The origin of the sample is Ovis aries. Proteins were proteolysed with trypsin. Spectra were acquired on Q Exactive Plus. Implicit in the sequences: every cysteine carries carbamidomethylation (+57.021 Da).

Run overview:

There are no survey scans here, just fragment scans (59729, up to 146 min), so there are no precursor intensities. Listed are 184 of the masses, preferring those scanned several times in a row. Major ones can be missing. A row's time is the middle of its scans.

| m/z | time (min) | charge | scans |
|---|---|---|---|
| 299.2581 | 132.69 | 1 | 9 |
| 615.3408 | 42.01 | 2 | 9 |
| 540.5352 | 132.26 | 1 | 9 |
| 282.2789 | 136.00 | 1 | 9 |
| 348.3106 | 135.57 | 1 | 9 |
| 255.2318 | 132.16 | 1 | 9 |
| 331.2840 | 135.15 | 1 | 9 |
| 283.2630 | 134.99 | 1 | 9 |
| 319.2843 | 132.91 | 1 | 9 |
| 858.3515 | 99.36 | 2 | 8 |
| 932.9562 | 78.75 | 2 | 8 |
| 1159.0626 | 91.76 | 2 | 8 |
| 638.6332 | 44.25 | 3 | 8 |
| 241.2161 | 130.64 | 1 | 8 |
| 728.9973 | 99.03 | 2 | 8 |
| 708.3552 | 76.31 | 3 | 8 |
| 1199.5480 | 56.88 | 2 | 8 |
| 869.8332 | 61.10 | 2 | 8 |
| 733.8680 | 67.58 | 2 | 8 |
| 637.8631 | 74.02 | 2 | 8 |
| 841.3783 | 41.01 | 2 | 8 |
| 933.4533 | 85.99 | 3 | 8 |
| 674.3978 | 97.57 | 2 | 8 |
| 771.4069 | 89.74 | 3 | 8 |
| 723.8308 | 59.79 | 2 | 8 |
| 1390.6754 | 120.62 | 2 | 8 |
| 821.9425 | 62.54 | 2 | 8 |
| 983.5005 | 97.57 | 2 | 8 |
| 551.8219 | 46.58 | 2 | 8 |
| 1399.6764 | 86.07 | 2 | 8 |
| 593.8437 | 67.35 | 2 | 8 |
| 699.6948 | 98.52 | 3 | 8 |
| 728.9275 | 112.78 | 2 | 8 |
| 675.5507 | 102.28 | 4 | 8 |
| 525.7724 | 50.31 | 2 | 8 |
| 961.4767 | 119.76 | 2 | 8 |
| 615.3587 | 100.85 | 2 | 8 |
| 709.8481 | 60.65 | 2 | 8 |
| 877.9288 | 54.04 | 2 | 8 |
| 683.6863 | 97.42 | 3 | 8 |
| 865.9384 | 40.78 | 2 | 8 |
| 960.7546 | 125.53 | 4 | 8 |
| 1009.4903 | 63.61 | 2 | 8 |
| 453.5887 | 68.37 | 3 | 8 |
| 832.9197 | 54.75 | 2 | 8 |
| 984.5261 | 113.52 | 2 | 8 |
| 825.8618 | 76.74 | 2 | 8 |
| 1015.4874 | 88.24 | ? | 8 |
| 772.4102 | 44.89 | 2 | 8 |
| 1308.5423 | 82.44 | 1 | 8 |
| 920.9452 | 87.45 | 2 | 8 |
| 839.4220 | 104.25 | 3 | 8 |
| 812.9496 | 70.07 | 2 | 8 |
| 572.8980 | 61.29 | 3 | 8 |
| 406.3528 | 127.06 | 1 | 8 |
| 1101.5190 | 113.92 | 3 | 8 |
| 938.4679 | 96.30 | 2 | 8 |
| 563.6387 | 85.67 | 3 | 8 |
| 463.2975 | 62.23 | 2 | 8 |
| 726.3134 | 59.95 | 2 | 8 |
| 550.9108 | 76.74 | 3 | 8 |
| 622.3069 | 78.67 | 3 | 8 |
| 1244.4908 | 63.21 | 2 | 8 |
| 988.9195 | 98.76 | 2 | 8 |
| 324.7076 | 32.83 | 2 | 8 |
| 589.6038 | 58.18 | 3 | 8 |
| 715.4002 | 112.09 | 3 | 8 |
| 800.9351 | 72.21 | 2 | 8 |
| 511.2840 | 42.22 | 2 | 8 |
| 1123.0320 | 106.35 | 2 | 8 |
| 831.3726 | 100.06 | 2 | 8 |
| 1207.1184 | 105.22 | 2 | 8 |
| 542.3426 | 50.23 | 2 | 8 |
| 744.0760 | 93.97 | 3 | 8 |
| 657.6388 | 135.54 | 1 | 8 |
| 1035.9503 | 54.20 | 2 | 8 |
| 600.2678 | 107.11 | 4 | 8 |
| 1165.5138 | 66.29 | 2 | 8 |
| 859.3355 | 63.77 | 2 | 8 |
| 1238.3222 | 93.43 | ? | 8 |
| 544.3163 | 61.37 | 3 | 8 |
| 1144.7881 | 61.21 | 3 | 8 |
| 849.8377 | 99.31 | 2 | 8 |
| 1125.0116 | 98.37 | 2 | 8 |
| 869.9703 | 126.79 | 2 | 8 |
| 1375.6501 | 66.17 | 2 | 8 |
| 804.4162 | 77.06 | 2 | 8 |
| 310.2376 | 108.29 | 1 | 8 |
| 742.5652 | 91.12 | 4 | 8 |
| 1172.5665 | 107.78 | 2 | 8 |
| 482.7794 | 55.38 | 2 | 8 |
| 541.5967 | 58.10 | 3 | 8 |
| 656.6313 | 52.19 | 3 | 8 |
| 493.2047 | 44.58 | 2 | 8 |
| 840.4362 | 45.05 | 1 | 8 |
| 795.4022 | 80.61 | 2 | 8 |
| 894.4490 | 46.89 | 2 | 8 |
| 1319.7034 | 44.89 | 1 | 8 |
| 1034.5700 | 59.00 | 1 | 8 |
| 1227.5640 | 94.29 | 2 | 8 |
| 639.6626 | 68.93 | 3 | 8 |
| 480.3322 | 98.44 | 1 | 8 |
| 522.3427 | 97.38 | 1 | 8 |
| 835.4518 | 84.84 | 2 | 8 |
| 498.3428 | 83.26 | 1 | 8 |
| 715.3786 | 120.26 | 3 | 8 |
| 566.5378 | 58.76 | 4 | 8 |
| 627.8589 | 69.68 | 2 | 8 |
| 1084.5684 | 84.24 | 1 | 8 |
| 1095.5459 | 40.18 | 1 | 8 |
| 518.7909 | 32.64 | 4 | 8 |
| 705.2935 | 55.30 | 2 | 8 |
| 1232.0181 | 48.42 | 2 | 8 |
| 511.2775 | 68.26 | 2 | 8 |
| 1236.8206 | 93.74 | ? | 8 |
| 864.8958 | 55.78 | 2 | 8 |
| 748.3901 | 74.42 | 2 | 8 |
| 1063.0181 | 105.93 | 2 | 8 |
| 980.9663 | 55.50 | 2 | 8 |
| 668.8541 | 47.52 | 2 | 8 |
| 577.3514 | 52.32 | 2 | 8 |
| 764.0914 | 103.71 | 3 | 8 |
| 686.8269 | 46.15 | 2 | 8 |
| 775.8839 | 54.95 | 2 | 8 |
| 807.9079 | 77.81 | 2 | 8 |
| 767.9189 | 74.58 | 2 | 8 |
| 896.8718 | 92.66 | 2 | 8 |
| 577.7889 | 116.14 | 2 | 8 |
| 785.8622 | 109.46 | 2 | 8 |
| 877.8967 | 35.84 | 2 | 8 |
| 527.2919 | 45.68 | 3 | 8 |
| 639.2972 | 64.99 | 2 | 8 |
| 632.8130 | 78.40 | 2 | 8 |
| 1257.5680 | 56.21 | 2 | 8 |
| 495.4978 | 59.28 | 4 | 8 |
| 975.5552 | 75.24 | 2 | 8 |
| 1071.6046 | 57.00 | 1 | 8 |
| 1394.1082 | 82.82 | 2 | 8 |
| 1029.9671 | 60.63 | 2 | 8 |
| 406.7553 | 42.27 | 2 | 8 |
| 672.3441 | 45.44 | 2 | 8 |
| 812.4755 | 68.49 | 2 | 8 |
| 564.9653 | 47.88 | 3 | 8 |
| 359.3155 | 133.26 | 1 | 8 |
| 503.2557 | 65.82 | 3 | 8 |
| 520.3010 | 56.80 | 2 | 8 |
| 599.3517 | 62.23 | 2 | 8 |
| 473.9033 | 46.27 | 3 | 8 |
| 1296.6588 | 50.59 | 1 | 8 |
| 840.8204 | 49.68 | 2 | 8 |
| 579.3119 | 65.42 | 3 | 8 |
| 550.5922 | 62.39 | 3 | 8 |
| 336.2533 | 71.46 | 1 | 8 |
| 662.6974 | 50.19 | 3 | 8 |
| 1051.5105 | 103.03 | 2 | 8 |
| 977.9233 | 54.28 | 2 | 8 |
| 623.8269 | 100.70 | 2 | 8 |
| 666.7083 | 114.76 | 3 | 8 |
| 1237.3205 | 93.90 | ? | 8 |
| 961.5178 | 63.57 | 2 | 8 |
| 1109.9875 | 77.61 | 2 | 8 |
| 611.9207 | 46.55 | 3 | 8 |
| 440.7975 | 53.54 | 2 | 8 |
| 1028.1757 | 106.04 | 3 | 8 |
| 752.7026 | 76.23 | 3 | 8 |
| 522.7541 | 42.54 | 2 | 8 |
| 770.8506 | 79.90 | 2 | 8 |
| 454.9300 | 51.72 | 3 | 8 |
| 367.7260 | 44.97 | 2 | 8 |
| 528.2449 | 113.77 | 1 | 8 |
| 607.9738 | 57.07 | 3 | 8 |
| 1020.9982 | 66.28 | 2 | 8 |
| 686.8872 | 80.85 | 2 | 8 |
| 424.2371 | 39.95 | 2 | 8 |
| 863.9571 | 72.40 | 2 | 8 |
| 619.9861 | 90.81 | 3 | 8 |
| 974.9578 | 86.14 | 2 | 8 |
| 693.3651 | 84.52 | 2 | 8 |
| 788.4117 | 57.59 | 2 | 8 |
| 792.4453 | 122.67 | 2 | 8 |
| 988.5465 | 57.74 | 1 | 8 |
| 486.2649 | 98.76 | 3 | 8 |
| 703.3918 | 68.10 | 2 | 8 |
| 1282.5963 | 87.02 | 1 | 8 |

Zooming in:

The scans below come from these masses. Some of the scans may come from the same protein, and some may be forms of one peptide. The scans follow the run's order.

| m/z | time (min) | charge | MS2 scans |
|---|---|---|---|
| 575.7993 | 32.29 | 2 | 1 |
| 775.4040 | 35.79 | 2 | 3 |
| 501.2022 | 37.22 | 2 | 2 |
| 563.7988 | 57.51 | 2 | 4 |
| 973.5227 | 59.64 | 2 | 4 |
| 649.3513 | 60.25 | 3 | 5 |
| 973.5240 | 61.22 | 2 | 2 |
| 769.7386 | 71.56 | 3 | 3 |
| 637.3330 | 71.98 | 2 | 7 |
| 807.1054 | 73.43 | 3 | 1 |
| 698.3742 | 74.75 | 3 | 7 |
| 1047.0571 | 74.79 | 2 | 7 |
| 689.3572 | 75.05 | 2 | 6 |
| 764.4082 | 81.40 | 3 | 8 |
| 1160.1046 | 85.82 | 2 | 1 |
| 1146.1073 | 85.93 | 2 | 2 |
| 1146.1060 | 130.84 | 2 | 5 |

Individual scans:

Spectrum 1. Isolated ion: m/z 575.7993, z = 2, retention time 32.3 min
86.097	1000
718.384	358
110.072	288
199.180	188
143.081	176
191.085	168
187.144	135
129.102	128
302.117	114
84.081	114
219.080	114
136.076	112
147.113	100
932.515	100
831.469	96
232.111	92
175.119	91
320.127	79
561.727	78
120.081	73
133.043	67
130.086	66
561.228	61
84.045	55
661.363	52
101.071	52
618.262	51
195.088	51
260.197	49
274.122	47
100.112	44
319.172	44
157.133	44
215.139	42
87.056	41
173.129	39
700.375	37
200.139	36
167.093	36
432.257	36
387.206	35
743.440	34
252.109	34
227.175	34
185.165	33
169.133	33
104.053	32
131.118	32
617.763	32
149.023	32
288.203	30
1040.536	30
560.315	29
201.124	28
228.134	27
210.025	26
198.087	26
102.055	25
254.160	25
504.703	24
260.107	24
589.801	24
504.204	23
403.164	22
Peak assignments: 175.12 -> y1, 319.17 -> y3, 432.26 -> y4, 560.32 -> y5, 661.36 -> y6, 718.38 -> y7, 831.47 -> y8, 932.52 -> y9, 219.08 -> b2, 320.13 -> b3, 700.38 -> y7-H2O, 302.12 -> b3-H2O, 191.09 -> a2, 187.14 -> internal-TI-CO, 215.14 -> internal-TI, 84.05 -> immonium Q-NH3, 86.10 -> immonium L/I, 101.07 -> immonium Q, 104.05 -> immonium M
Top hit: SMTIGTQIGSR (confident)
Source protein: Acrosin-binding protein (JEQ12_015028, A0A836D5L5)

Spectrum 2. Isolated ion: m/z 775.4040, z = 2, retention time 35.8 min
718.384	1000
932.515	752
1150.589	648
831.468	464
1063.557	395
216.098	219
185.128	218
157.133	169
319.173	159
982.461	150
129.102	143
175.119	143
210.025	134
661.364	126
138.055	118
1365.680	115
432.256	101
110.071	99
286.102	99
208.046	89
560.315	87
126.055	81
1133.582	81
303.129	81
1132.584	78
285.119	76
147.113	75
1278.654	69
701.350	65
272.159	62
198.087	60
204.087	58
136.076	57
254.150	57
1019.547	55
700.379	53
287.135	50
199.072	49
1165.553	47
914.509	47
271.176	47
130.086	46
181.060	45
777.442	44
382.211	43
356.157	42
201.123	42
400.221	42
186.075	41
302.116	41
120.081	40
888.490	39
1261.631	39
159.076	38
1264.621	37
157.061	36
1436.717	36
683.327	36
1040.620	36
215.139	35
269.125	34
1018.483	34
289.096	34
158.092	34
Compared with scan 1, this peptide measures about 399.21 Da heavier. Recurring here: that scan's y1, y3, y4, y5, y6, y7, y8 and y9.
Peak assignments: 175.12 -> y1, 319.17 -> y3, 432.26 -> y4, 560.32 -> y5, 661.36 -> y6, 718.38 -> y7, 831.47 -> y8, 932.52 -> y9, 1063.56 -> y10, 1150.59 -> y11, 1278.65 -> y12, 1365.68 -> y13, 1436.72 -> y14, 185.13 -> b2, 272.16 -> b3, 400.22 -> b4, 158.09 -> y1-NH3, 700.38 -> y7-H2O, 914.51 -> y9-H2O, 1132.58 -> y11-H2O, 1261.63 -> y12-NH3, 254.15 -> b3-H2O, 382.21 -> b4-H2O, 157.13 -> a2, 159.08 -> internal-AS, 198.09 -> internal-SQ-H2O, 215.14 -> internal-TI, 216.10 -> internal-SQ, 269.13 -> internal-ASQ-H2O, 285.12 -> internal-SQS-H2O, 287.14 -> internal-ASQ, 303.13 -> internal-SQS, 1133.58 -> y11-H2O isotope
Top hit: LASQSMTIGTQIGSR (confident)
Source protein: Acrosin-binding protein (JEQ12_015028, A0A836D5L5)

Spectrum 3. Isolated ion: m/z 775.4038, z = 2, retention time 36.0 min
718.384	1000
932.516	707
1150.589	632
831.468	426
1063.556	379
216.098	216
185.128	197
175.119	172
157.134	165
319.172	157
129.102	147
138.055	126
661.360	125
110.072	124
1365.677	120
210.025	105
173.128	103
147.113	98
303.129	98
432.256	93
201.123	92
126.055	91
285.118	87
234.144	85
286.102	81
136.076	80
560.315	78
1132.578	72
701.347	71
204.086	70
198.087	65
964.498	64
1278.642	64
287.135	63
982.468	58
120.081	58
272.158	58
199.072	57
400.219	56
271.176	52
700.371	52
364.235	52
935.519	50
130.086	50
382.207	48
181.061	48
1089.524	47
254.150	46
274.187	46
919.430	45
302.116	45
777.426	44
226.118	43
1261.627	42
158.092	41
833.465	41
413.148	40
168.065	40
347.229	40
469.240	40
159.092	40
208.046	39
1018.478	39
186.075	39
Same precursor as scan 2 and at about the same time. Recurring here: that scan's y6, y7, y8, y9, y10, y11, y12 and y13.
Peak assignments: 175.12 -> y1, 319.17 -> y3, 432.26 -> y4, 560.32 -> y5, 661.36 -> y6, 718.38 -> y7, 831.47 -> y8, 932.52 -> y9, 1063.56 -> y10, 1150.59 -> y11, 1278.64 -> y12, 1365.68 -> y13, 185.13 -> b2, 272.16 -> b3, 400.22 -> b4, 158.09 -> y1-NH3, 700.37 -> y7-H2O, 1132.58 -> y11-H2O, 1261.63 -> y12-NH3, 254.15 -> b3-H2O, 382.21 -> b4-H2O, 469.24 -> b5-H2O, 157.13 -> a2, 198.09 -> internal-SQ-H2O, 216.10 -> internal-SQ, 285.12 -> internal-SQS-H2O, 287.14 -> internal-ASQ, 303.13 -> internal-SQS
Top hit: LASQSMTIGTQIGSR (confident)
Source protein: Acrosin-binding protein (JEQ12_015028, A0A836D5L5)

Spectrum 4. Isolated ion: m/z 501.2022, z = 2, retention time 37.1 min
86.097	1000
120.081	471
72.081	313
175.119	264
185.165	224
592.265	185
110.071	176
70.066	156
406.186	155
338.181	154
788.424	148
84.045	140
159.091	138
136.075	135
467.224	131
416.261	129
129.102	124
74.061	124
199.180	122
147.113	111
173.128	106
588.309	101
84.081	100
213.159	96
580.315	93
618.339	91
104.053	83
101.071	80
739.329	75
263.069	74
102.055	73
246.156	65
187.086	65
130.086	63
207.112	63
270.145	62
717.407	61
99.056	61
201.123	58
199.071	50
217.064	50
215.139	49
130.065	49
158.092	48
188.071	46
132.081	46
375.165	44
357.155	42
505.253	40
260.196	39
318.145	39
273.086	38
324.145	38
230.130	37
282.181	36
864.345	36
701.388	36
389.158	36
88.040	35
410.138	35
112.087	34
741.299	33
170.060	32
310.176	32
Peak assignments: 175.12 -> y1, 246.16 -> y2, 406.19 -> y3, 592.27 -> y4, 739.33 -> y5, 263.07 -> b2, 410.14 -> b3, 158.09 -> y1-NH3, 389.16 -> y3-NH3, 199.07 -> b2-CH4SO, 88.04 -> immonium D, 104.05 -> immonium M, 112.09 -> immonium R-NH3, 120.08 -> immonium F, 159.09 -> immonium W
Top hit: M[+15.9949]DFWCAR (confident)
Source protein: Acrosin-binding protein (JEQ12_015028, A0A836D5L5)
Probably mixed in: VLSIGDGIAR (2+), giving 213.16 -> b2, 416.26 -> y4, 588.31 -> y6, 701.39 -> y7, 788.42 -> y8

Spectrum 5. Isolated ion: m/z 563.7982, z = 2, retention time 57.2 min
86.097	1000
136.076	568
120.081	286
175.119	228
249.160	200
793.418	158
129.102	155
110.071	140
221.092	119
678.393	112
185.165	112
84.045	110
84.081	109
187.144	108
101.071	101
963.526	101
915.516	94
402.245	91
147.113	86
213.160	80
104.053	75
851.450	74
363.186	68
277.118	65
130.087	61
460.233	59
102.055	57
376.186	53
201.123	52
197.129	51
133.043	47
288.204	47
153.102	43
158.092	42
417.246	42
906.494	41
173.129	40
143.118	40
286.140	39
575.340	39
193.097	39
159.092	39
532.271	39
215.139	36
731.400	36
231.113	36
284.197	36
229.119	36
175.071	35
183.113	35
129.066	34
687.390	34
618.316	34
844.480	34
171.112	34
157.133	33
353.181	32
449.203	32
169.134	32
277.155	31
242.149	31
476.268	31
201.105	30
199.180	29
Peak assignments: 175.12 -> y1, 288.20 -> y2, 402.25 -> y4, 678.39 -> y6, 793.42 -> y7, 963.53 -> y9, 221.09 -> b2, 449.20 -> b4, 158.09 -> y1-NH3, 193.10 -> a2, 143.12 -> internal-GL-CO, 171.11 -> internal-GL, 201.12 -> internal-LD-CO, 229.12 -> internal-LD, 249.16 -> internal-LY-CO, 277.16 -> internal-LY, 286.14 -> internal-GLD, 86.10 -> immonium L/I, 136.08 -> immonium Y
Top hit: YGLDLYGGLR (confident)
Source protein: Acrosin-binding protein (JEQ12_015028, A0A836D5L5)

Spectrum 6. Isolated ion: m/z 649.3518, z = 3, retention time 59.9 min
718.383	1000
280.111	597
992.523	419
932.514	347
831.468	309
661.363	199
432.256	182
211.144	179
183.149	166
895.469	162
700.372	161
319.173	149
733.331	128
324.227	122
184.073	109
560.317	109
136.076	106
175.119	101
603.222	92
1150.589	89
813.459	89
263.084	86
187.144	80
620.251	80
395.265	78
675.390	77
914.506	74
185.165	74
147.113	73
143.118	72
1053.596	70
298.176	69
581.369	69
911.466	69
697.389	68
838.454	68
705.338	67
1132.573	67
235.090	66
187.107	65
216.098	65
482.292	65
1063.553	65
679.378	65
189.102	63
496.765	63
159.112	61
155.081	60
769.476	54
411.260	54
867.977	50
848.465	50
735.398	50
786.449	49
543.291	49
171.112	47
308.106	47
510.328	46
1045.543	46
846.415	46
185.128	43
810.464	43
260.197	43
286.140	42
Compared with scan 2, the neutral mass is about 396.24 Da heavier. The peaks in common include scan 2's y4, y5, y6, y7, y8, y9, y10 and y11. Moved by the same mass: scan 2's b2 to 581.37 (b6 here).
Peak assignments: 175.12 -> y1, 319.17 -> y3, 432.26 -> y4, 560.32 -> y5, 661.36 -> y6, 718.38 -> y7, 831.47 -> y8, 932.51 -> y9, 1063.55 -> y10, 1150.59 -> y11, 187.11 -> b2, 510.33 -> b5, 581.37 -> b6, 543.29 -> y5-NH3, 700.37 -> y7-H2O, 813.46 -> y8-H2O, 914.51 -> y9-H2O, 1045.54 -> y10-H2O, 1132.57 -> y11-H2O, 159.11 -> a2, 143.12 -> internal-IG-CO, 171.11 -> internal-IG, 183.15 -> internal-PL-CO, 185.13 -> internal-LA, 211.14 -> internal-PL, 216.10 -> internal-SQ, 298.18 -> internal-SPL, 324.23 -> internal-PLL, 395.27 -> internal-PLLA, 411.26 -> internal-SPLL
Top hit: VSPLLASQSMTIGTQIGSR (confident)
Source protein: Acrosin-binding protein (JEQ12_015028, A0A836D5L5)

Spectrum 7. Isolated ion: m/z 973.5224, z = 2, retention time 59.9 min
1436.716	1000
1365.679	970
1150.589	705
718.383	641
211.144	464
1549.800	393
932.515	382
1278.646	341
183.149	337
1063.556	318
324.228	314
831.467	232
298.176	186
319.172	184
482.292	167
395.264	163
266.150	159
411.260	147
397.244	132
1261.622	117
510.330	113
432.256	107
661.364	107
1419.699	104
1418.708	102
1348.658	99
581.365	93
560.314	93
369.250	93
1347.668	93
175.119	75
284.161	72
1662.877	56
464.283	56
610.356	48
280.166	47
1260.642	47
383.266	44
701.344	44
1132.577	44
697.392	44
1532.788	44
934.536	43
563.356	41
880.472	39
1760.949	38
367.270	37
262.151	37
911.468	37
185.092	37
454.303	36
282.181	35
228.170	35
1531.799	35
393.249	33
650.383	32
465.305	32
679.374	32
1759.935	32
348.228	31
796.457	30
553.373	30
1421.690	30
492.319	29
Same neutral mass as scan 6, at another charge and at about the same time. The peaks in common include scan 6's y4, y5, y6, y7, y8, y9, y10 and y11.
Peak assignments: 175.12 -> y1, 262.15 -> y2, 319.17 -> y3, 432.26 -> y4, 560.31 -> y5, 661.36 -> y6, 718.38 -> y7, 831.47 -> y8, 932.52 -> y9, 1063.56 -> y10, 1150.59 -> y11, 1278.65 -> y12, 1365.68 -> y13, 1436.72 -> y14, 1549.80 -> y15, 1662.88 -> y16, 1759.94 -> y17, 880.47 -> y17^2+, 284.16 -> b3, 397.24 -> b4, 510.33 -> b5, 581.37 -> b6, 796.46 -> b8, 1132.58 -> y11-H2O, 1260.64 -> y12-H2O, 1261.62 -> y12-NH3, 1347.67 -> y13-H2O, 1348.66 -> y13-NH3, 1418.71 -> y14-H2O, 1419.70 -> y14-NH3, 1531.80 -> y15-H2O, 266.15 -> b3-H2O, 492.32 -> b5-H2O, 563.36 -> b6-H2O, 650.38 -> b7-H2O, 369.25 -> a4, 553.37 -> a6, 183.15 -> internal-PL-CO, 185.09 -> internal-SP, 211.14 -> internal-PL, 280.17 -> internal-SPL-H2O, 298.18 -> internal-SPL, 324.23 -> internal-PLL, 395.26 -> internal-PLLA, 411.26 -> internal-SPLL, 610.36 -> internal-PLLASQ, 1760.95 -> y17 isotope
Top hit: VSPLLASQSMTIGTQIGSR (confident)
Source protein: Acrosin-binding protein (JEQ12_015028, A0A836D5L5)

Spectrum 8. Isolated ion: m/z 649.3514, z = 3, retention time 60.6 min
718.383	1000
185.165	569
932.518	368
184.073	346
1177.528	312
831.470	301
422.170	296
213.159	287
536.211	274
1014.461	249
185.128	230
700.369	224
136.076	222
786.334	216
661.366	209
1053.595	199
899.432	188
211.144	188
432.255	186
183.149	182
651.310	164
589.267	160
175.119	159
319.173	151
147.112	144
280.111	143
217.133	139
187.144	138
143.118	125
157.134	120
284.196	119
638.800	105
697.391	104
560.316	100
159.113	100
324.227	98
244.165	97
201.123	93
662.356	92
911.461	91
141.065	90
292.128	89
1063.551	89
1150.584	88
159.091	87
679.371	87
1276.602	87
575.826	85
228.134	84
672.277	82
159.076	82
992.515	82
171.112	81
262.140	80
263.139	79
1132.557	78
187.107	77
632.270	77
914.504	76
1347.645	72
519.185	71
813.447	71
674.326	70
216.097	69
Same precursor as scan 6. Recurring here: scan 6's y4, y5, y6, y7, y8, y9, y10 and y11.
Peak assignments: 175.12 -> y1, 319.17 -> y3, 432.26 -> y4, 560.32 -> y5, 661.37 -> y6, 718.38 -> y7, 831.47 -> y8, 932.52 -> y9, 1063.55 -> y10, 1150.58 -> y11, 187.11 -> b2, 700.37 -> y7-H2O, 914.50 -> y9-H2O, 159.11 -> a2, 324.23 -> internal-PLL
Top hit: VSPLLASQSMTIGTQIGSR (confident)
Source protein: Acrosin-binding protein (JEQ12_015028, A0A836D5L5)

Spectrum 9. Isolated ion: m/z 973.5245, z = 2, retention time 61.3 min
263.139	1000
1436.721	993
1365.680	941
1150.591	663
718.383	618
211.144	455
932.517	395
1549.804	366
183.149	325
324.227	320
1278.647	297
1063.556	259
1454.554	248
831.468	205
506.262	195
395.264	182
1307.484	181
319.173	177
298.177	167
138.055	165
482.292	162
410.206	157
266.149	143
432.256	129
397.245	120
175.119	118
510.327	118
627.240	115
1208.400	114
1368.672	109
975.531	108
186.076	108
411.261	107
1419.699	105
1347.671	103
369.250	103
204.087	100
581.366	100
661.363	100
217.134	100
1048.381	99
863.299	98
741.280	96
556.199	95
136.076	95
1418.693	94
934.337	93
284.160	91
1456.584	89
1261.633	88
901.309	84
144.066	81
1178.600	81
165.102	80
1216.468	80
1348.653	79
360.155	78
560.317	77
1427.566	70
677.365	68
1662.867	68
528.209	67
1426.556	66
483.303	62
The same neutral mass as scan 6, at another charge. Shared peaks include scan 6's y4, y5, y6, y7, y8, y9, y10 and y11.
Peak assignments: 175.12 -> y1, 319.17 -> y3, 432.26 -> y4, 560.32 -> y5, 661.36 -> y6, 718.38 -> y7, 831.47 -> y8, 932.52 -> y9, 1063.56 -> y10, 1150.59 -> y11, 1278.65 -> y12, 1365.68 -> y13, 1436.72 -> y14, 1549.80 -> y15, 284.16 -> b3, 397.25 -> b4, 510.33 -> b5, 581.37 -> b6, 1347.67 -> y13-H2O, 1348.65 -> y13-NH3, 1418.69 -> y14-H2O, 1419.70 -> y14-NH3, 266.15 -> b3-H2O, 369.25 -> a4, 183.15 -> internal-PL-CO, 211.14 -> internal-PL, 298.18 -> internal-SPL, 324.23 -> internal-PLL, 395.26 -> internal-PLLA, 411.26 -> internal-SPLL
Top hit: VSPLLASQSMTIGTQIGSR (confident)
Source protein: Acrosin-binding protein (JEQ12_015028, A0A836D5L5)

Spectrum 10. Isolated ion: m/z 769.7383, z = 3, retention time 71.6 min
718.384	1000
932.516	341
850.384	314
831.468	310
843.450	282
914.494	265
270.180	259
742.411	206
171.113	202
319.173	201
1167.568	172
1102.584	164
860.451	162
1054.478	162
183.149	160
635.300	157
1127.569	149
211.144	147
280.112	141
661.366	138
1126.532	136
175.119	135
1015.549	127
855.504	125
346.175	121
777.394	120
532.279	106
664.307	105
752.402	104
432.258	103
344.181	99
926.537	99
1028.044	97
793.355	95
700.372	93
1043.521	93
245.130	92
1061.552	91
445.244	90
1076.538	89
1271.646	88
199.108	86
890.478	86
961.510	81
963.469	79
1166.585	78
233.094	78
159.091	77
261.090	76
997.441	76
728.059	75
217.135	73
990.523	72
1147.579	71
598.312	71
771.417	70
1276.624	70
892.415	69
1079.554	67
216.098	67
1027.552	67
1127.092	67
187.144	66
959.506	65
Relative to scan 9, the neutral mass is about 361.16 Da heavier. Recurring here: scan 9's y1, y3, y4, y6, y7, y8 and y9.
Peak assignments: 175.12 -> y1, 319.17 -> y3, 432.26 -> y4, 661.37 -> y6, 718.38 -> y7, 831.47 -> y8, 932.52 -> y9, 1079.55 -> y10, 1166.59 -> y11, 199.11 -> b2, 346.18 -> b3, 445.24 -> b4, 532.28 -> b5, 742.41 -> b7, 855.50 -> b8, 926.54 -> b9, 700.37 -> y7-H2O, 1015.55 -> y10-CH4SO, 1061.55 -> y10-H2O, 1102.58 -> y11-CH4SO, 1276.62 -> y12-H2O, 171.11 -> a2, 183.15 -> internal-PL-CO, 211.14 -> internal-PL, 216.10 -> internal-SQ, 217.14 -> internal-PF-CO, 245.13 -> internal-PF
Top hit: TPFVSPLLASQSM[+15.9949]TIGTQIGSR (confident)
Source protein: Acrosin-binding protein (JEQ12_015028, A0A836D5L5)

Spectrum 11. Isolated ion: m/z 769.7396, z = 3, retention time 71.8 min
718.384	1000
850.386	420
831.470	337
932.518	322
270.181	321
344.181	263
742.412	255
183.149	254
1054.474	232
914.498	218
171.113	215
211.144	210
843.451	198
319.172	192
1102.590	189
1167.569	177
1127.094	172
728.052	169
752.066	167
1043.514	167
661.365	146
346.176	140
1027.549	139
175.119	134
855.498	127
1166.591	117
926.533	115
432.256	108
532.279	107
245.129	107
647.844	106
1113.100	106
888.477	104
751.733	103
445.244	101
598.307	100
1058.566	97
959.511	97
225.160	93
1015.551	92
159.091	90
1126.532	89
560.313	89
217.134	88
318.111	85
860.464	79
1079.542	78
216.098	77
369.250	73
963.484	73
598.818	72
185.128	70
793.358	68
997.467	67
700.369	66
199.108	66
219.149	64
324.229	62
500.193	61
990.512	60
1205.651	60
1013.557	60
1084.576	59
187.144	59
The same precursor as scan 10 and at about the same time. Recurring here: scan 10's y3, y4, y6, y7, y8, y9, y10 and y11.
Peak assignments: 175.12 -> y1, 319.17 -> y3, 432.26 -> y4, 560.31 -> y5, 661.37 -> y6, 718.38 -> y7, 831.47 -> y8, 932.52 -> y9, 1079.54 -> y10, 1166.59 -> y11, 888.48 -> y17^2+, 199.11 -> b2, 346.18 -> b3, 445.24 -> b4, 532.28 -> b5, 742.41 -> b7, 855.50 -> b8, 926.53 -> b9, 1013.56 -> b10, 245.13 -> y2-NH3, 700.37 -> y7-H2O, 914.50 -> y9-H2O, 1015.55 -> y10-CH4SO, 1102.59 -> y11-CH4SO, 171.11 -> a2, 183.15 -> internal-PL-CO, 185.13 -> internal-LA, 211.14 -> internal-PL, 216.10 -> internal-SQ, 324.23 -> internal-PLL
Top hit: TPFVSPLLASQSM[+15.9949]TIGTQIGSR (confident)
Source protein: Acrosin-binding protein (JEQ12_015028, A0A836D5L5)

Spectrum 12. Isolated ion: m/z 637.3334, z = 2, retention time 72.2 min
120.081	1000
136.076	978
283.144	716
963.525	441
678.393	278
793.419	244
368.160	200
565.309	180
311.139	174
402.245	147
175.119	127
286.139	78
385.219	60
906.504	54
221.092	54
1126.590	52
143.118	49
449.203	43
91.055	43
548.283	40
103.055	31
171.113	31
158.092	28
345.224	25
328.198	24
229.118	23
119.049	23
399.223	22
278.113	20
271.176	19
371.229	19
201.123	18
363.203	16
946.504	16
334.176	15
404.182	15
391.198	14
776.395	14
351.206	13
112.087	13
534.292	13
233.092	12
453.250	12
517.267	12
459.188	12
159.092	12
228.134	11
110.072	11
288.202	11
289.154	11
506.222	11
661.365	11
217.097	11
Compared with scan 5, the neutral mass is about 147.07 Da heavier. The peaks in common include scan 5's y1, y2, y4, y6, y7 and y9. Shifted by that mass: scan 5's b2 to 368.16 (b3 here).
Peak assignments: 175.12 -> y1, 288.20 -> y2, 345.22 -> y3, 402.25 -> y4, 565.31 -> y5, 678.39 -> y6, 793.42 -> y7, 906.50 -> y8, 963.53 -> y9, 1126.59 -> y10, 311.14 -> b2, 368.16 -> b3, 158.09 -> y1-NH3, 271.18 -> y2-NH3, 328.20 -> y3-NH3, 385.22 -> y4-NH3, 548.28 -> y5-NH3, 661.37 -> y6-NH3, 776.40 -> y7-NH3, 946.50 -> y9-NH3, 283.14 -> a2, 143.12 -> internal-GL-CO, 171.11 -> internal-GL, 201.12 -> internal-LD-CO, 221.09 -> internal-YG, 228.13 -> internal-GGL, 229.12 -> internal-LD, 278.11 -> internal-YGG, 286.14 -> internal-GLD, 334.18 -> internal-YGL, 391.20 -> internal-LYGG, 399.22 -> internal-GLDL, 449.20 -> internal-YGLD, 112.09 -> immonium R-NH3, 120.08 -> immonium F, 136.08 -> immonium Y
Top hit: FYGLDLYGGLR (confident)
Source protein: Acrosin-binding protein (JEQ12_015028, A0A836D5L5)

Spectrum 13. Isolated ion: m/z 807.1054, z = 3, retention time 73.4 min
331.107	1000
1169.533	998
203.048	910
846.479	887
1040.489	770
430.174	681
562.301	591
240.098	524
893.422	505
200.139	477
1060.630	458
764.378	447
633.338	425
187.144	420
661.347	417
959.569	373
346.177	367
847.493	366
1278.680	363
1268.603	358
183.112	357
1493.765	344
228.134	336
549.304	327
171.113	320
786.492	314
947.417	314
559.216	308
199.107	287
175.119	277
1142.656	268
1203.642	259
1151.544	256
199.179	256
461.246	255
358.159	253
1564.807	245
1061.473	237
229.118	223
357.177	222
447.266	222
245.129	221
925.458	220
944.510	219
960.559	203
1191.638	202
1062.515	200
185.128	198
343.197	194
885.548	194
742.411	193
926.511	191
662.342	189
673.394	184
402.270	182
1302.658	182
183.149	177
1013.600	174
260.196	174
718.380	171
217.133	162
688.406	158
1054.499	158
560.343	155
Compared with scan 11, this peptide measures about 112.10 Da heavier. The peaks in common include that scan's b2, b3 and b7. Shifted by that mass, divided by the ion's charge: that scan's y10 to 1191.64 (y11 here), y11 to 1278.68 (y12 here), y17^2+ to 944.51 (y18^2+ here).
Peak assignments: 447.27 -> y4, 560.34 -> y5, 688.41 -> y6, 846.48 -> y8, 959.57 -> y9, 1191.64 -> y11, 1278.68 -> y12, 1493.77 -> y14, 1564.81 -> y15, 944.51 -> y18^2+, 199.11 -> b2, 346.18 -> b3, 742.41 -> b7, 171.11 -> a2, 343.20 -> internal-TQI
Top hit: TPFVSPLLASQSMTIGTQIGSRK (confident)
Source protein: Acrosin-binding protein (JEQ12_015028, A0A836D5L5)

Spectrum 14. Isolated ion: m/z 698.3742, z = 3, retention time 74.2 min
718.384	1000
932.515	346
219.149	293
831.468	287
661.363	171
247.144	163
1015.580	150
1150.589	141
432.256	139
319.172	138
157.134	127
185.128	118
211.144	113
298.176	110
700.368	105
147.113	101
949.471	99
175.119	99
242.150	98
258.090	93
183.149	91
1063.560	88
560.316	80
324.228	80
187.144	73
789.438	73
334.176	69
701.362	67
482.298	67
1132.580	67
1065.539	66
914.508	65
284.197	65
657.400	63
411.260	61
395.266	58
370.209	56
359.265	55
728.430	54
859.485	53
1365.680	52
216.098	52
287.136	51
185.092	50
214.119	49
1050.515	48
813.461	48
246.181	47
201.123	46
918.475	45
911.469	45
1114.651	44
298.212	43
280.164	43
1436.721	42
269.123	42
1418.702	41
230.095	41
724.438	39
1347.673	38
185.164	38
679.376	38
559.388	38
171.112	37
Compared with scan 9, the neutral mass is about 147.07 Da heavier. The peaks in common include scan 9's y6, y7, y8, y9, y10, y11, y13 and y14. Shifted by that mass: that scan's b5 to 657.40 (b6 here), b6 to 728.43 (b7 here).
Peak assignments: 175.12 -> y1, 319.17 -> y3, 432.26 -> y4, 560.32 -> y5, 661.36 -> y6, 718.38 -> y7, 831.47 -> y8, 932.52 -> y9, 1063.56 -> y10, 1150.59 -> y11, 1365.68 -> y13, 1436.72 -> y14, 247.14 -> b2, 334.18 -> b3, 657.40 -> b6, 728.43 -> b7, 700.37 -> y7-H2O, 701.36 -> y7-NH3, 813.46 -> y8-H2O, 914.51 -> y9-H2O, 1132.58 -> y11-H2O, 1347.67 -> y13-H2O, 1418.70 -> y14-H2O, 219.15 -> a2, 157.13 -> internal-LA-CO, 171.11 -> internal-IG, 183.15 -> internal-PL-CO, 185.09 -> internal-SP, 185.13 -> internal-LA, 211.14 -> internal-PL, 216.10 -> internal-SQ, 242.15 -> internal-QI, 269.12 -> internal-ASQ-H2O, 280.16 -> internal-SPL-H2O, 287.14 -> internal-ASQ, 298.18 -> internal-SPL, 298.21 -> internal-LLA, 324.23 -> internal-PLL, 395.27 -> internal-PLLA, 411.26 -> internal-SPLL, 482.30 -> internal-PLLAS
Top hit: FVSPLLASQSMTIGTQIGSR (confident)
Source protein: Acrosin-binding protein (JEQ12_015028, A0A836D5L5)

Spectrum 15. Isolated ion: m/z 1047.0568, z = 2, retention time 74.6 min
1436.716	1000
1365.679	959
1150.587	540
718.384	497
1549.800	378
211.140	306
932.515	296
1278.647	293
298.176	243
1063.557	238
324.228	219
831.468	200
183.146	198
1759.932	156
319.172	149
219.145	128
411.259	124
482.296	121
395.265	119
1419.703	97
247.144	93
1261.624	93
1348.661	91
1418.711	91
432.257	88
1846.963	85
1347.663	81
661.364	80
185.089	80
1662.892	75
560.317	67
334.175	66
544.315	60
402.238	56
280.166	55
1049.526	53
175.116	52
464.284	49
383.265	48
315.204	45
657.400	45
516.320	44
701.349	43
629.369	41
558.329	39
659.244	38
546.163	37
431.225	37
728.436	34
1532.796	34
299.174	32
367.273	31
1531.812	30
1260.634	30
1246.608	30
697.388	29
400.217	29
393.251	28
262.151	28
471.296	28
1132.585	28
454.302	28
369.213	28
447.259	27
Same neutral mass as scan 14, at another charge and at about the same time. Shared peaks include scan 14's y6, y7, y8, y9, y10, y11, y13 and y14.
Peak assignments: 262.15 -> y2, 319.17 -> y3, 432.26 -> y4, 560.32 -> y5, 661.36 -> y6, 718.38 -> y7, 831.47 -> y8, 932.52 -> y9, 1063.56 -> y10, 1150.59 -> y11, 1278.65 -> y12, 1365.68 -> y13, 1436.72 -> y14, 1549.80 -> y15, 1662.89 -> y16, 1759.93 -> y17, 1846.96 -> y18, 247.14 -> b2, 334.18 -> b3, 431.23 -> b4, 544.32 -> b5, 657.40 -> b6, 728.44 -> b7, 1132.59 -> y11-H2O, 1260.63 -> y12-H2O, 1261.62 -> y12-NH3, 1347.66 -> y13-H2O, 1348.66 -> y13-NH3, 1418.71 -> y14-H2O, 516.32 -> a5, 280.17 -> internal-SPL-H2O, 298.18 -> internal-SPL, 299.17 -> internal-QIG, 324.23 -> internal-PLL, 395.27 -> internal-PLLA, 400.22 -> internal-LASQ, 411.26 -> internal-SPLL, 482.30 -> internal-PLLAS, 1419.70 -> y14-H2O isotope
Top hit: FVSPLLASQSMTIGTQIGSR (confident)
Source protein: Acrosin-binding protein (JEQ12_015028, A0A836D5L5)

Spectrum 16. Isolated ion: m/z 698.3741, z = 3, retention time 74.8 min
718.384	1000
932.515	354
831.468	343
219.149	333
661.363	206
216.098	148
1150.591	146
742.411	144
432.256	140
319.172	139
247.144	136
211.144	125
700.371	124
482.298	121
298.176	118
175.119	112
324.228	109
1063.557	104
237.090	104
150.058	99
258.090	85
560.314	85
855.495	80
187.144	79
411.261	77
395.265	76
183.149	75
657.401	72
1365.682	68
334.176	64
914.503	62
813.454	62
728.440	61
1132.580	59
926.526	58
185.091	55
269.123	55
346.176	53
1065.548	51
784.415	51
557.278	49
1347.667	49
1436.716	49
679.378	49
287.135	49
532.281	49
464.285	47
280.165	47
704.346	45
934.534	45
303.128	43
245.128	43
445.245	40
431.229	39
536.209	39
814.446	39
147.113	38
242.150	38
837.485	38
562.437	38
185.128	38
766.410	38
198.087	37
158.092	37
The same precursor as scan 14. The peaks in common include that scan's y6, y7, y8, y9, y10, y11, y13 and y14.
Peak assignments: 175.12 -> y1, 319.17 -> y3, 432.26 -> y4, 560.31 -> y5, 661.36 -> y6, 718.38 -> y7, 831.47 -> y8, 932.52 -> y9, 1063.56 -> y10, 532.28 -> y10^2+, 1150.59 -> y11, 1365.68 -> y13, 1436.72 -> y14, 247.14 -> b2, 334.18 -> b3, 431.23 -> b4, 657.40 -> b6, 728.44 -> b7, 158.09 -> y1-NH3, 700.37 -> y7-H2O, 813.45 -> y8-H2O, 814.45 -> y8-NH3, 914.50 -> y9-H2O, 1132.58 -> y11-H2O, 1347.67 -> y13-H2O, 219.15 -> a2, 183.15 -> internal-PL-CO, 185.09 -> internal-SP, 185.13 -> internal-LA, 198.09 -> internal-SQ-H2O, 211.14 -> internal-PL, 216.10 -> internal-SQ, 242.15 -> internal-QI, 269.12 -> internal-ASQ-H2O, 280.17 -> internal-SPL-H2O, 287.14 -> internal-ASQ, 298.18 -> internal-SPL, 303.13 -> internal-SQS, 324.23 -> internal-PLL, 395.27 -> internal-PLLA, 411.26 -> internal-SPLL, 482.30 -> internal-PLLAS
Top hit: FVSPLLASQSMTIGTQIGSR (confident)
Source protein: Acrosin-binding protein (JEQ12_015028, A0A836D5L5)

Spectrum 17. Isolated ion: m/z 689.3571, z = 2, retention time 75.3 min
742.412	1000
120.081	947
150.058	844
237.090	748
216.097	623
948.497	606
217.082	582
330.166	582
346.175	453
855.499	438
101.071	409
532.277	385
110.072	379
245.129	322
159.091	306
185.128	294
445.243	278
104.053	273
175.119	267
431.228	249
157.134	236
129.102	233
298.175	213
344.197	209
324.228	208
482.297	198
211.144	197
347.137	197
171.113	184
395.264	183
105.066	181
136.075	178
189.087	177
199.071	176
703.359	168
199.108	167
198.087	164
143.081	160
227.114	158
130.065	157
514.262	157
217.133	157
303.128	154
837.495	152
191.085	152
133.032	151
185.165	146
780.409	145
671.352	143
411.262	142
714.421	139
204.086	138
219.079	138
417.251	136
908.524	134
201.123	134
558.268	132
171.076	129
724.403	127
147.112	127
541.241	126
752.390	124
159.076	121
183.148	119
Compared with scan 13, the neutral mass is about 1041.59 Da lighter. Recurring here: that scan's b2, b3 and b7. Shifted by that mass: scan 13's y12 to 237.09 (y2 here).
Peak assignments: 150.06 -> y1, 237.09 -> y2, 199.11 -> b2, 346.18 -> b3, 445.24 -> b4, 532.28 -> b5, 742.41 -> b7, 855.50 -> b8, 219.08 -> y2-H2O, 347.14 -> y3-H2O, 514.26 -> b5-H2O, 724.40 -> b7-H2O, 837.50 -> b8-H2O, 908.52 -> b9-H2O, 171.11 -> a2, 417.25 -> a4, 714.42 -> a7, 298.18 -> internal-SPL, 303.13 -> internal-SQS, 324.23 -> internal-PLL, 344.20 -> internal-PFV, 395.26 -> internal-PLLA, 411.26 -> internal-SPLL, 431.23 -> internal-PFVS, 482.30 -> internal-PLLAS, 101.07 -> immonium Q, 104.05 -> immonium M, 120.08 -> immonium F
Top hit: TPFVSPLLASQSM (confident)
Source protein: Acrosin-binding protein (JEQ12_015028, A0A836D5L5)

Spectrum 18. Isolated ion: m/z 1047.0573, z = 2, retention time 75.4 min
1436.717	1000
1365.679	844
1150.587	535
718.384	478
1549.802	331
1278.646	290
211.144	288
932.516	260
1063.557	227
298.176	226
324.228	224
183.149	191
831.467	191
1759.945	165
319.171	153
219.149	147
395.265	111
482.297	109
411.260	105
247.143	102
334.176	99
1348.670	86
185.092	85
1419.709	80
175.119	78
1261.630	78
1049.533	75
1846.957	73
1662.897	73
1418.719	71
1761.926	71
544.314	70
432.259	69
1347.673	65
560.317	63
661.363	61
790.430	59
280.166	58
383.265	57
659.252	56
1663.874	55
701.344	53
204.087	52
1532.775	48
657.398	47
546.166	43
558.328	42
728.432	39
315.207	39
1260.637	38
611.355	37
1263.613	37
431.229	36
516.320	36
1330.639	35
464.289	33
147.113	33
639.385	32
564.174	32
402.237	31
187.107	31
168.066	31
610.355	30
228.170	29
The same neutral mass as scan 16, at another charge. The peaks in common include that scan's y6, y7, y8, y9, y10, y11, y13 and y14.
Peak assignments: 175.12 -> y1, 319.17 -> y3, 432.26 -> y4, 560.32 -> y5, 661.36 -> y6, 718.38 -> y7, 831.47 -> y8, 932.52 -> y9, 1063.56 -> y10, 1150.59 -> y11, 1278.65 -> y12, 1365.68 -> y13, 1436.72 -> y14, 1549.80 -> y15, 1662.90 -> y16, 1759.95 -> y17, 1846.96 -> y18, 247.14 -> b2, 334.18 -> b3, 431.23 -> b4, 544.31 -> b5, 657.40 -> b6, 728.43 -> b7, 1260.64 -> y12-H2O, 1261.63 -> y12-NH3, 1347.67 -> y13-H2O, 1532.78 -> y15-NH3, 639.39 -> b6-H2O, 219.15 -> a2, 516.32 -> a5, 183.15 -> internal-PL-CO, 185.09 -> internal-SP, 187.11 -> internal-VS, 211.14 -> internal-PL, 280.17 -> internal-SPL-H2O, 298.18 -> internal-SPL, 324.23 -> internal-PLL, 395.27 -> internal-PLLA, 411.26 -> internal-SPLL, 482.30 -> internal-PLLAS, 610.36 -> internal-PLLASQ, 1348.67 -> y13-H2O isotope
Top hit: FVSPLLASQSMTIGTQIGSR (confident)
Source protein: Acrosin-binding protein (JEQ12_015028, A0A836D5L5)

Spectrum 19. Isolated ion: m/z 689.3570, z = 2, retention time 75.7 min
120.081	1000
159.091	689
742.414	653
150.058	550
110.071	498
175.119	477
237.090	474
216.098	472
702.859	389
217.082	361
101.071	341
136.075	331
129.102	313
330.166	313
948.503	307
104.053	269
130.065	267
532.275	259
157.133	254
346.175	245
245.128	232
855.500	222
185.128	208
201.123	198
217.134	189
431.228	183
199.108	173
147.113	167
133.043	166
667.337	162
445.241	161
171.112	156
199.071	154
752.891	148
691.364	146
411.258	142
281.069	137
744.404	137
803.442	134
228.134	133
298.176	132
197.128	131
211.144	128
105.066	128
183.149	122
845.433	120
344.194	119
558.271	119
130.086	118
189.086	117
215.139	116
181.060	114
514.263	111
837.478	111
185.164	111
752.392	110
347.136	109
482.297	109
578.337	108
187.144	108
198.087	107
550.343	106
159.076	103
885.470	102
The same precursor as scan 17 and at about the same time. The peaks in common include that scan's b2, b3, b4, b5, b7, b8, y1 and y2.
Peak assignments: 150.06 -> y1, 237.09 -> y2, 199.11 -> b2, 346.18 -> b3, 445.24 -> b4, 532.28 -> b5, 742.41 -> b7, 855.50 -> b8, 347.14 -> y3-H2O, 514.26 -> b5-H2O, 837.48 -> b8-H2O, 171.11 -> a2, 298.18 -> internal-SPL, 344.19 -> internal-PFV, 411.26 -> internal-SPLL, 431.23 -> internal-PFVS, 482.30 -> internal-PLLAS, 101.07 -> immonium Q, 104.05 -> immonium M, 120.08 -> immonium F
Top hit: TPFVSPLLASQSM (confident)
Source protein: Acrosin-binding protein (JEQ12_015028, A0A836D5L5)

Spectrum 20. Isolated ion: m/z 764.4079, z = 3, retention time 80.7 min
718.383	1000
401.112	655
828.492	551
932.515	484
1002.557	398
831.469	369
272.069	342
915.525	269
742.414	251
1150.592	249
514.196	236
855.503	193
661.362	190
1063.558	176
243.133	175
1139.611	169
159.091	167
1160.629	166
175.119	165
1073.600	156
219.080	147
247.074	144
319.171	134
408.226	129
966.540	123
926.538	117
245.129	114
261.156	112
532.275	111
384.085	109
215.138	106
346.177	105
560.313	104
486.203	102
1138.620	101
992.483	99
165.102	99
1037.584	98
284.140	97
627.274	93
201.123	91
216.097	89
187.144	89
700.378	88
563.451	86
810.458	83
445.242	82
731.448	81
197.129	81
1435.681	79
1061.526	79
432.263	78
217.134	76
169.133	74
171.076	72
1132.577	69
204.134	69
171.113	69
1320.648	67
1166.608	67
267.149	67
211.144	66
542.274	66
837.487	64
Against scan 10, the neutral mass is about 15.99 Da lighter. Recurring here: that scan's b9, y1, y3, y4, y6, y7, y8 and y9. Moved by the same mass: scan 10's y10 to 1063.56, y11 to 1150.59.
Peak assignments: 175.12 -> y1, 319.17 -> y3, 432.26 -> y4, 560.31 -> y5, 661.36 -> y6, 718.38 -> y7, 831.47 -> y8, 932.52 -> y9, 1063.56 -> y10, 1150.59 -> y11, 346.18 -> b3, 445.24 -> b4, 532.28 -> b5, 742.41 -> b7, 855.50 -> b8, 926.54 -> b9, 700.38 -> y7-H2O, 1132.58 -> y11-H2O, 837.49 -> b8-H2O, 171.11 -> a2
Top hit: TPFVSPLLASQSMTIGTQIGSR (confident)
Source protein: Acrosin-binding protein (JEQ12_015028, A0A836D5L5)

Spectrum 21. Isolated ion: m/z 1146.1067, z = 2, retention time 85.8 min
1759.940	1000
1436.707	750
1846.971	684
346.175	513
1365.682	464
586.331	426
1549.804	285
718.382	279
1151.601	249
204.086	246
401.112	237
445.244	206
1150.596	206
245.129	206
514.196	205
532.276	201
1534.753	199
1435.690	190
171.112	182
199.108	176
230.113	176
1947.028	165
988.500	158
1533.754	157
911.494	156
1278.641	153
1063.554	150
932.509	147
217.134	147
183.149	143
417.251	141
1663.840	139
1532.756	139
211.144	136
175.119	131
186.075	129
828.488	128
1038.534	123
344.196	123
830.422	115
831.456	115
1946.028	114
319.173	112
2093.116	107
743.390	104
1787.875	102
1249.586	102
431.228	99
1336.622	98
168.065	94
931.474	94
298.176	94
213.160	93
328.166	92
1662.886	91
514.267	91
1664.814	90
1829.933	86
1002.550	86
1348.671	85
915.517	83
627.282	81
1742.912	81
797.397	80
The same neutral mass as scan 20, in a different charge state, but 5 min later. Recurring here: scan 20's b5, y1, y3, y7, y8, y9, y10 and y11.
Peak assignments: 175.12 -> y1, 319.17 -> y3, 718.38 -> y7, 831.46 -> y8, 932.51 -> y9, 1063.55 -> y10, 1150.60 -> y11, 1278.64 -> y12, 1365.68 -> y13, 1436.71 -> y14, 1549.80 -> y15, 1662.89 -> y16, 1759.94 -> y17, 1846.97 -> y18, 1946.03 -> y19, 2093.12 -> y20, 199.11 -> b2, 346.18 -> b3, 445.24 -> b4, 532.28 -> b5, 245.13 -> y2-NH3, 1348.67 -> y13-NH3, 1532.76 -> y15-NH3, 1742.91 -> y17-NH3, 1829.93 -> y18-NH3, 1038.53 -> y20-NH3^2+, 328.17 -> b3-H2O, 514.27 -> b5-H2O, 171.11 -> a2, 417.25 -> a4, 183.15 -> internal-PL-CO, 211.14 -> internal-PL, 230.11 -> internal-TQ, 298.18 -> internal-SPL, 344.20 -> internal-PFV, 431.23 -> internal-PFVS, 1151.60 -> y11 isotope, 1533.75 -> y15-NH3 isotope, 1534.75 -> y15-NH3 2nd isotope, 1947.03 -> y19 isotope
Top hit: TPFVSPLLASQSMTIGTQIGSR (confident)
Source protein: Acrosin-binding protein (JEQ12_015028, A0A836D5L5)

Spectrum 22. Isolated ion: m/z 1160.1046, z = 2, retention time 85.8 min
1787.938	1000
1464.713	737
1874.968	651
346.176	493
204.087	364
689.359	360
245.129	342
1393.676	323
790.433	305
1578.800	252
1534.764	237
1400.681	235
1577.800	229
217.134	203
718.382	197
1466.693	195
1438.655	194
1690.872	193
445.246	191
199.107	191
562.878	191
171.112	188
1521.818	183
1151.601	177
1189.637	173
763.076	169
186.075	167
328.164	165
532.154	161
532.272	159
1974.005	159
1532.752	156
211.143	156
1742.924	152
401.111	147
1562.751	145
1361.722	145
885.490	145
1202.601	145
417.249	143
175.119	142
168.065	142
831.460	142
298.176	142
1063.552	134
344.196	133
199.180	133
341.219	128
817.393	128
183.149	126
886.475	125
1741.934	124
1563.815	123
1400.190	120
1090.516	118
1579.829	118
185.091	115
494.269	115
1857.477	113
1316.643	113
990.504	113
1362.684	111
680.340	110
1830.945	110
Relative to scan 20, the neutral mass is about 27.99 Da heavier. Shared peaks include that scan's b3, b4, b5, y1, y7, y8 and y10.
Peak assignments: 175.12 -> y1, 718.38 -> y7, 831.46 -> y8, 1063.55 -> y10, 1393.68 -> y13, 1464.71 -> y14, 1577.80 -> y15, 1690.87 -> y16, 1787.94 -> y17, 1874.97 -> y18, 1974.01 -> y19, 199.11 -> b2, 346.18 -> b3, 445.25 -> b4, 532.27 -> b5, 245.13 -> y2-NH3, 328.16 -> b3-H2O, 171.11 -> a2, 417.25 -> a4, 1151.60 -> p-NH3^2+, 183.15 -> internal-PL-CO, 185.09 -> internal-SP, 211.14 -> internal-PL, 298.18 -> internal-SPL, 344.20 -> internal-PFV, 1578.80 -> y15 isotope
Top hit: TPFVSPLLAS[+27.9949]QSMTIGTQIGSR (possible); alternatively TPFVSPLLASQS[+27.9949]MTIGTQIGSR (unlikely)
Source protein: Acrosin-binding protein (JEQ12_015028, A0A836D5L5)

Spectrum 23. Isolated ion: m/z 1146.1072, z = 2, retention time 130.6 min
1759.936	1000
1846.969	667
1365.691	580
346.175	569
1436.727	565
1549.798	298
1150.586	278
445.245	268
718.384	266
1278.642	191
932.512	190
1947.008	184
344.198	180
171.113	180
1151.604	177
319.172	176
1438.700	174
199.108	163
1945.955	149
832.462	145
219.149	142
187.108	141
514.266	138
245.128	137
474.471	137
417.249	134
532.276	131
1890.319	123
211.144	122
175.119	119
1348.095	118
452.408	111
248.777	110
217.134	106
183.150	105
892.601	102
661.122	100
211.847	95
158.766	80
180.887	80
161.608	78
Same precursor as scan 21, but 45 min later. Recurring here: scan 21's y7, y9, y11, y12, y14, y15, y17 and y18.
Peak assignments: 175.12 -> y1, 319.17 -> y3, 718.38 -> y7, 932.51 -> y9, 1150.59 -> y11, 1278.64 -> y12, 1436.73 -> y14, 1549.80 -> y15, 1759.94 -> y17, 1846.97 -> y18, 199.11 -> b2, 346.18 -> b3, 445.25 -> b4, 532.28 -> b5, 514.27 -> b5-H2O, 171.11 -> a2, 417.25 -> a4, 183.15 -> internal-PL-CO, 187.11 -> internal-VS, 211.14 -> internal-PL, 217.13 -> internal-PF-CO, 245.13 -> internal-PF, 344.20 -> internal-PFV
Top hit: TPFVSPLLASQSMTIGTQIGSR (confident)
Source protein: Acrosin-binding protein (JEQ12_015028, A0A836D5L5)

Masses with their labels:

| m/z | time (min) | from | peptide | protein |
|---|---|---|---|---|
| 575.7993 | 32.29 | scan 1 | SMTIGTQIGSR | Acrosin-binding protein (A0A836D5L5) |
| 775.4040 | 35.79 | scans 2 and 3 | LASQSMTIGTQIGSR | Acrosin-binding protein (A0A836D5L5) |
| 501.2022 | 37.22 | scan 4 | M[+15.9949]DFWCAR | Acrosin-binding protein (A0A836D5L5) |
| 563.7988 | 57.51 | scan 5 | YGLDLYGGLR | Acrosin-binding protein (A0A836D5L5) |
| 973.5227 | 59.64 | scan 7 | VSPLLASQSMTIGTQIGSR | Acrosin-binding protein (A0A836D5L5) |
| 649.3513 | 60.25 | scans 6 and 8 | VSPLLASQSMTIGTQIGSR | Acrosin-binding protein (A0A836D5L5) |
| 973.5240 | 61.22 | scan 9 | VSPLLASQSMTIGTQIGSR | Acrosin-binding protein (A0A836D5L5) |
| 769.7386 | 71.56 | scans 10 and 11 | TPFVSPLLASQSM[+15.9949]TIGTQIGSR | Acrosin-binding protein (A0A836D5L5) |
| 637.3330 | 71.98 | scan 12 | FYGLDLYGGLR | Acrosin-binding protein (A0A836D5L5) |
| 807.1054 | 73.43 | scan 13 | TPFVSPLLASQSMTIGTQIGSRK | Acrosin-binding protein (A0A836D5L5) |
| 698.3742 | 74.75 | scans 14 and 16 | FVSPLLASQSMTIGTQIGSR | Acrosin-binding protein (A0A836D5L5) |
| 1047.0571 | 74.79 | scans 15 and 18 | FVSPLLASQSMTIGTQIGSR | Acrosin-binding protein (A0A836D5L5) |
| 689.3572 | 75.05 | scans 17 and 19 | TPFVSPLLASQSM | Acrosin-binding protein (A0A836D5L5) |
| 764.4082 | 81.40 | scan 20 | TPFVSPLLASQSMTIGTQIGSR | Acrosin-binding protein (A0A836D5L5) |
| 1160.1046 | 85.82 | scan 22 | TPFVSPLLAS[+27.9949]QSMTIGTQIGSR (site uncertain) | Acrosin-binding protein (A0A836D5L5) |
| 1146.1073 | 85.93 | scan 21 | TPFVSPLLASQSMTIGTQIGSR | Acrosin-binding protein (A0A836D5L5) |
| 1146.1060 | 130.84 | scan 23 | TPFVSPLLASQSMTIGTQIGSR | Acrosin-binding protein (A0A836D5L5) |

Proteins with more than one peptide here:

- Scans 1, 2, 3, 4, 5, 6, 7, 8, 9, 10, 11, 12, 13, 14, 15, 16, 17, 18, 19, 20, 21, 22 and 23: 10 peptides of Acrosin-binding protein (JEQ12_015028, A0A836D5L5). These scans cover residues 619-641 and 645-662 of its 760 residues.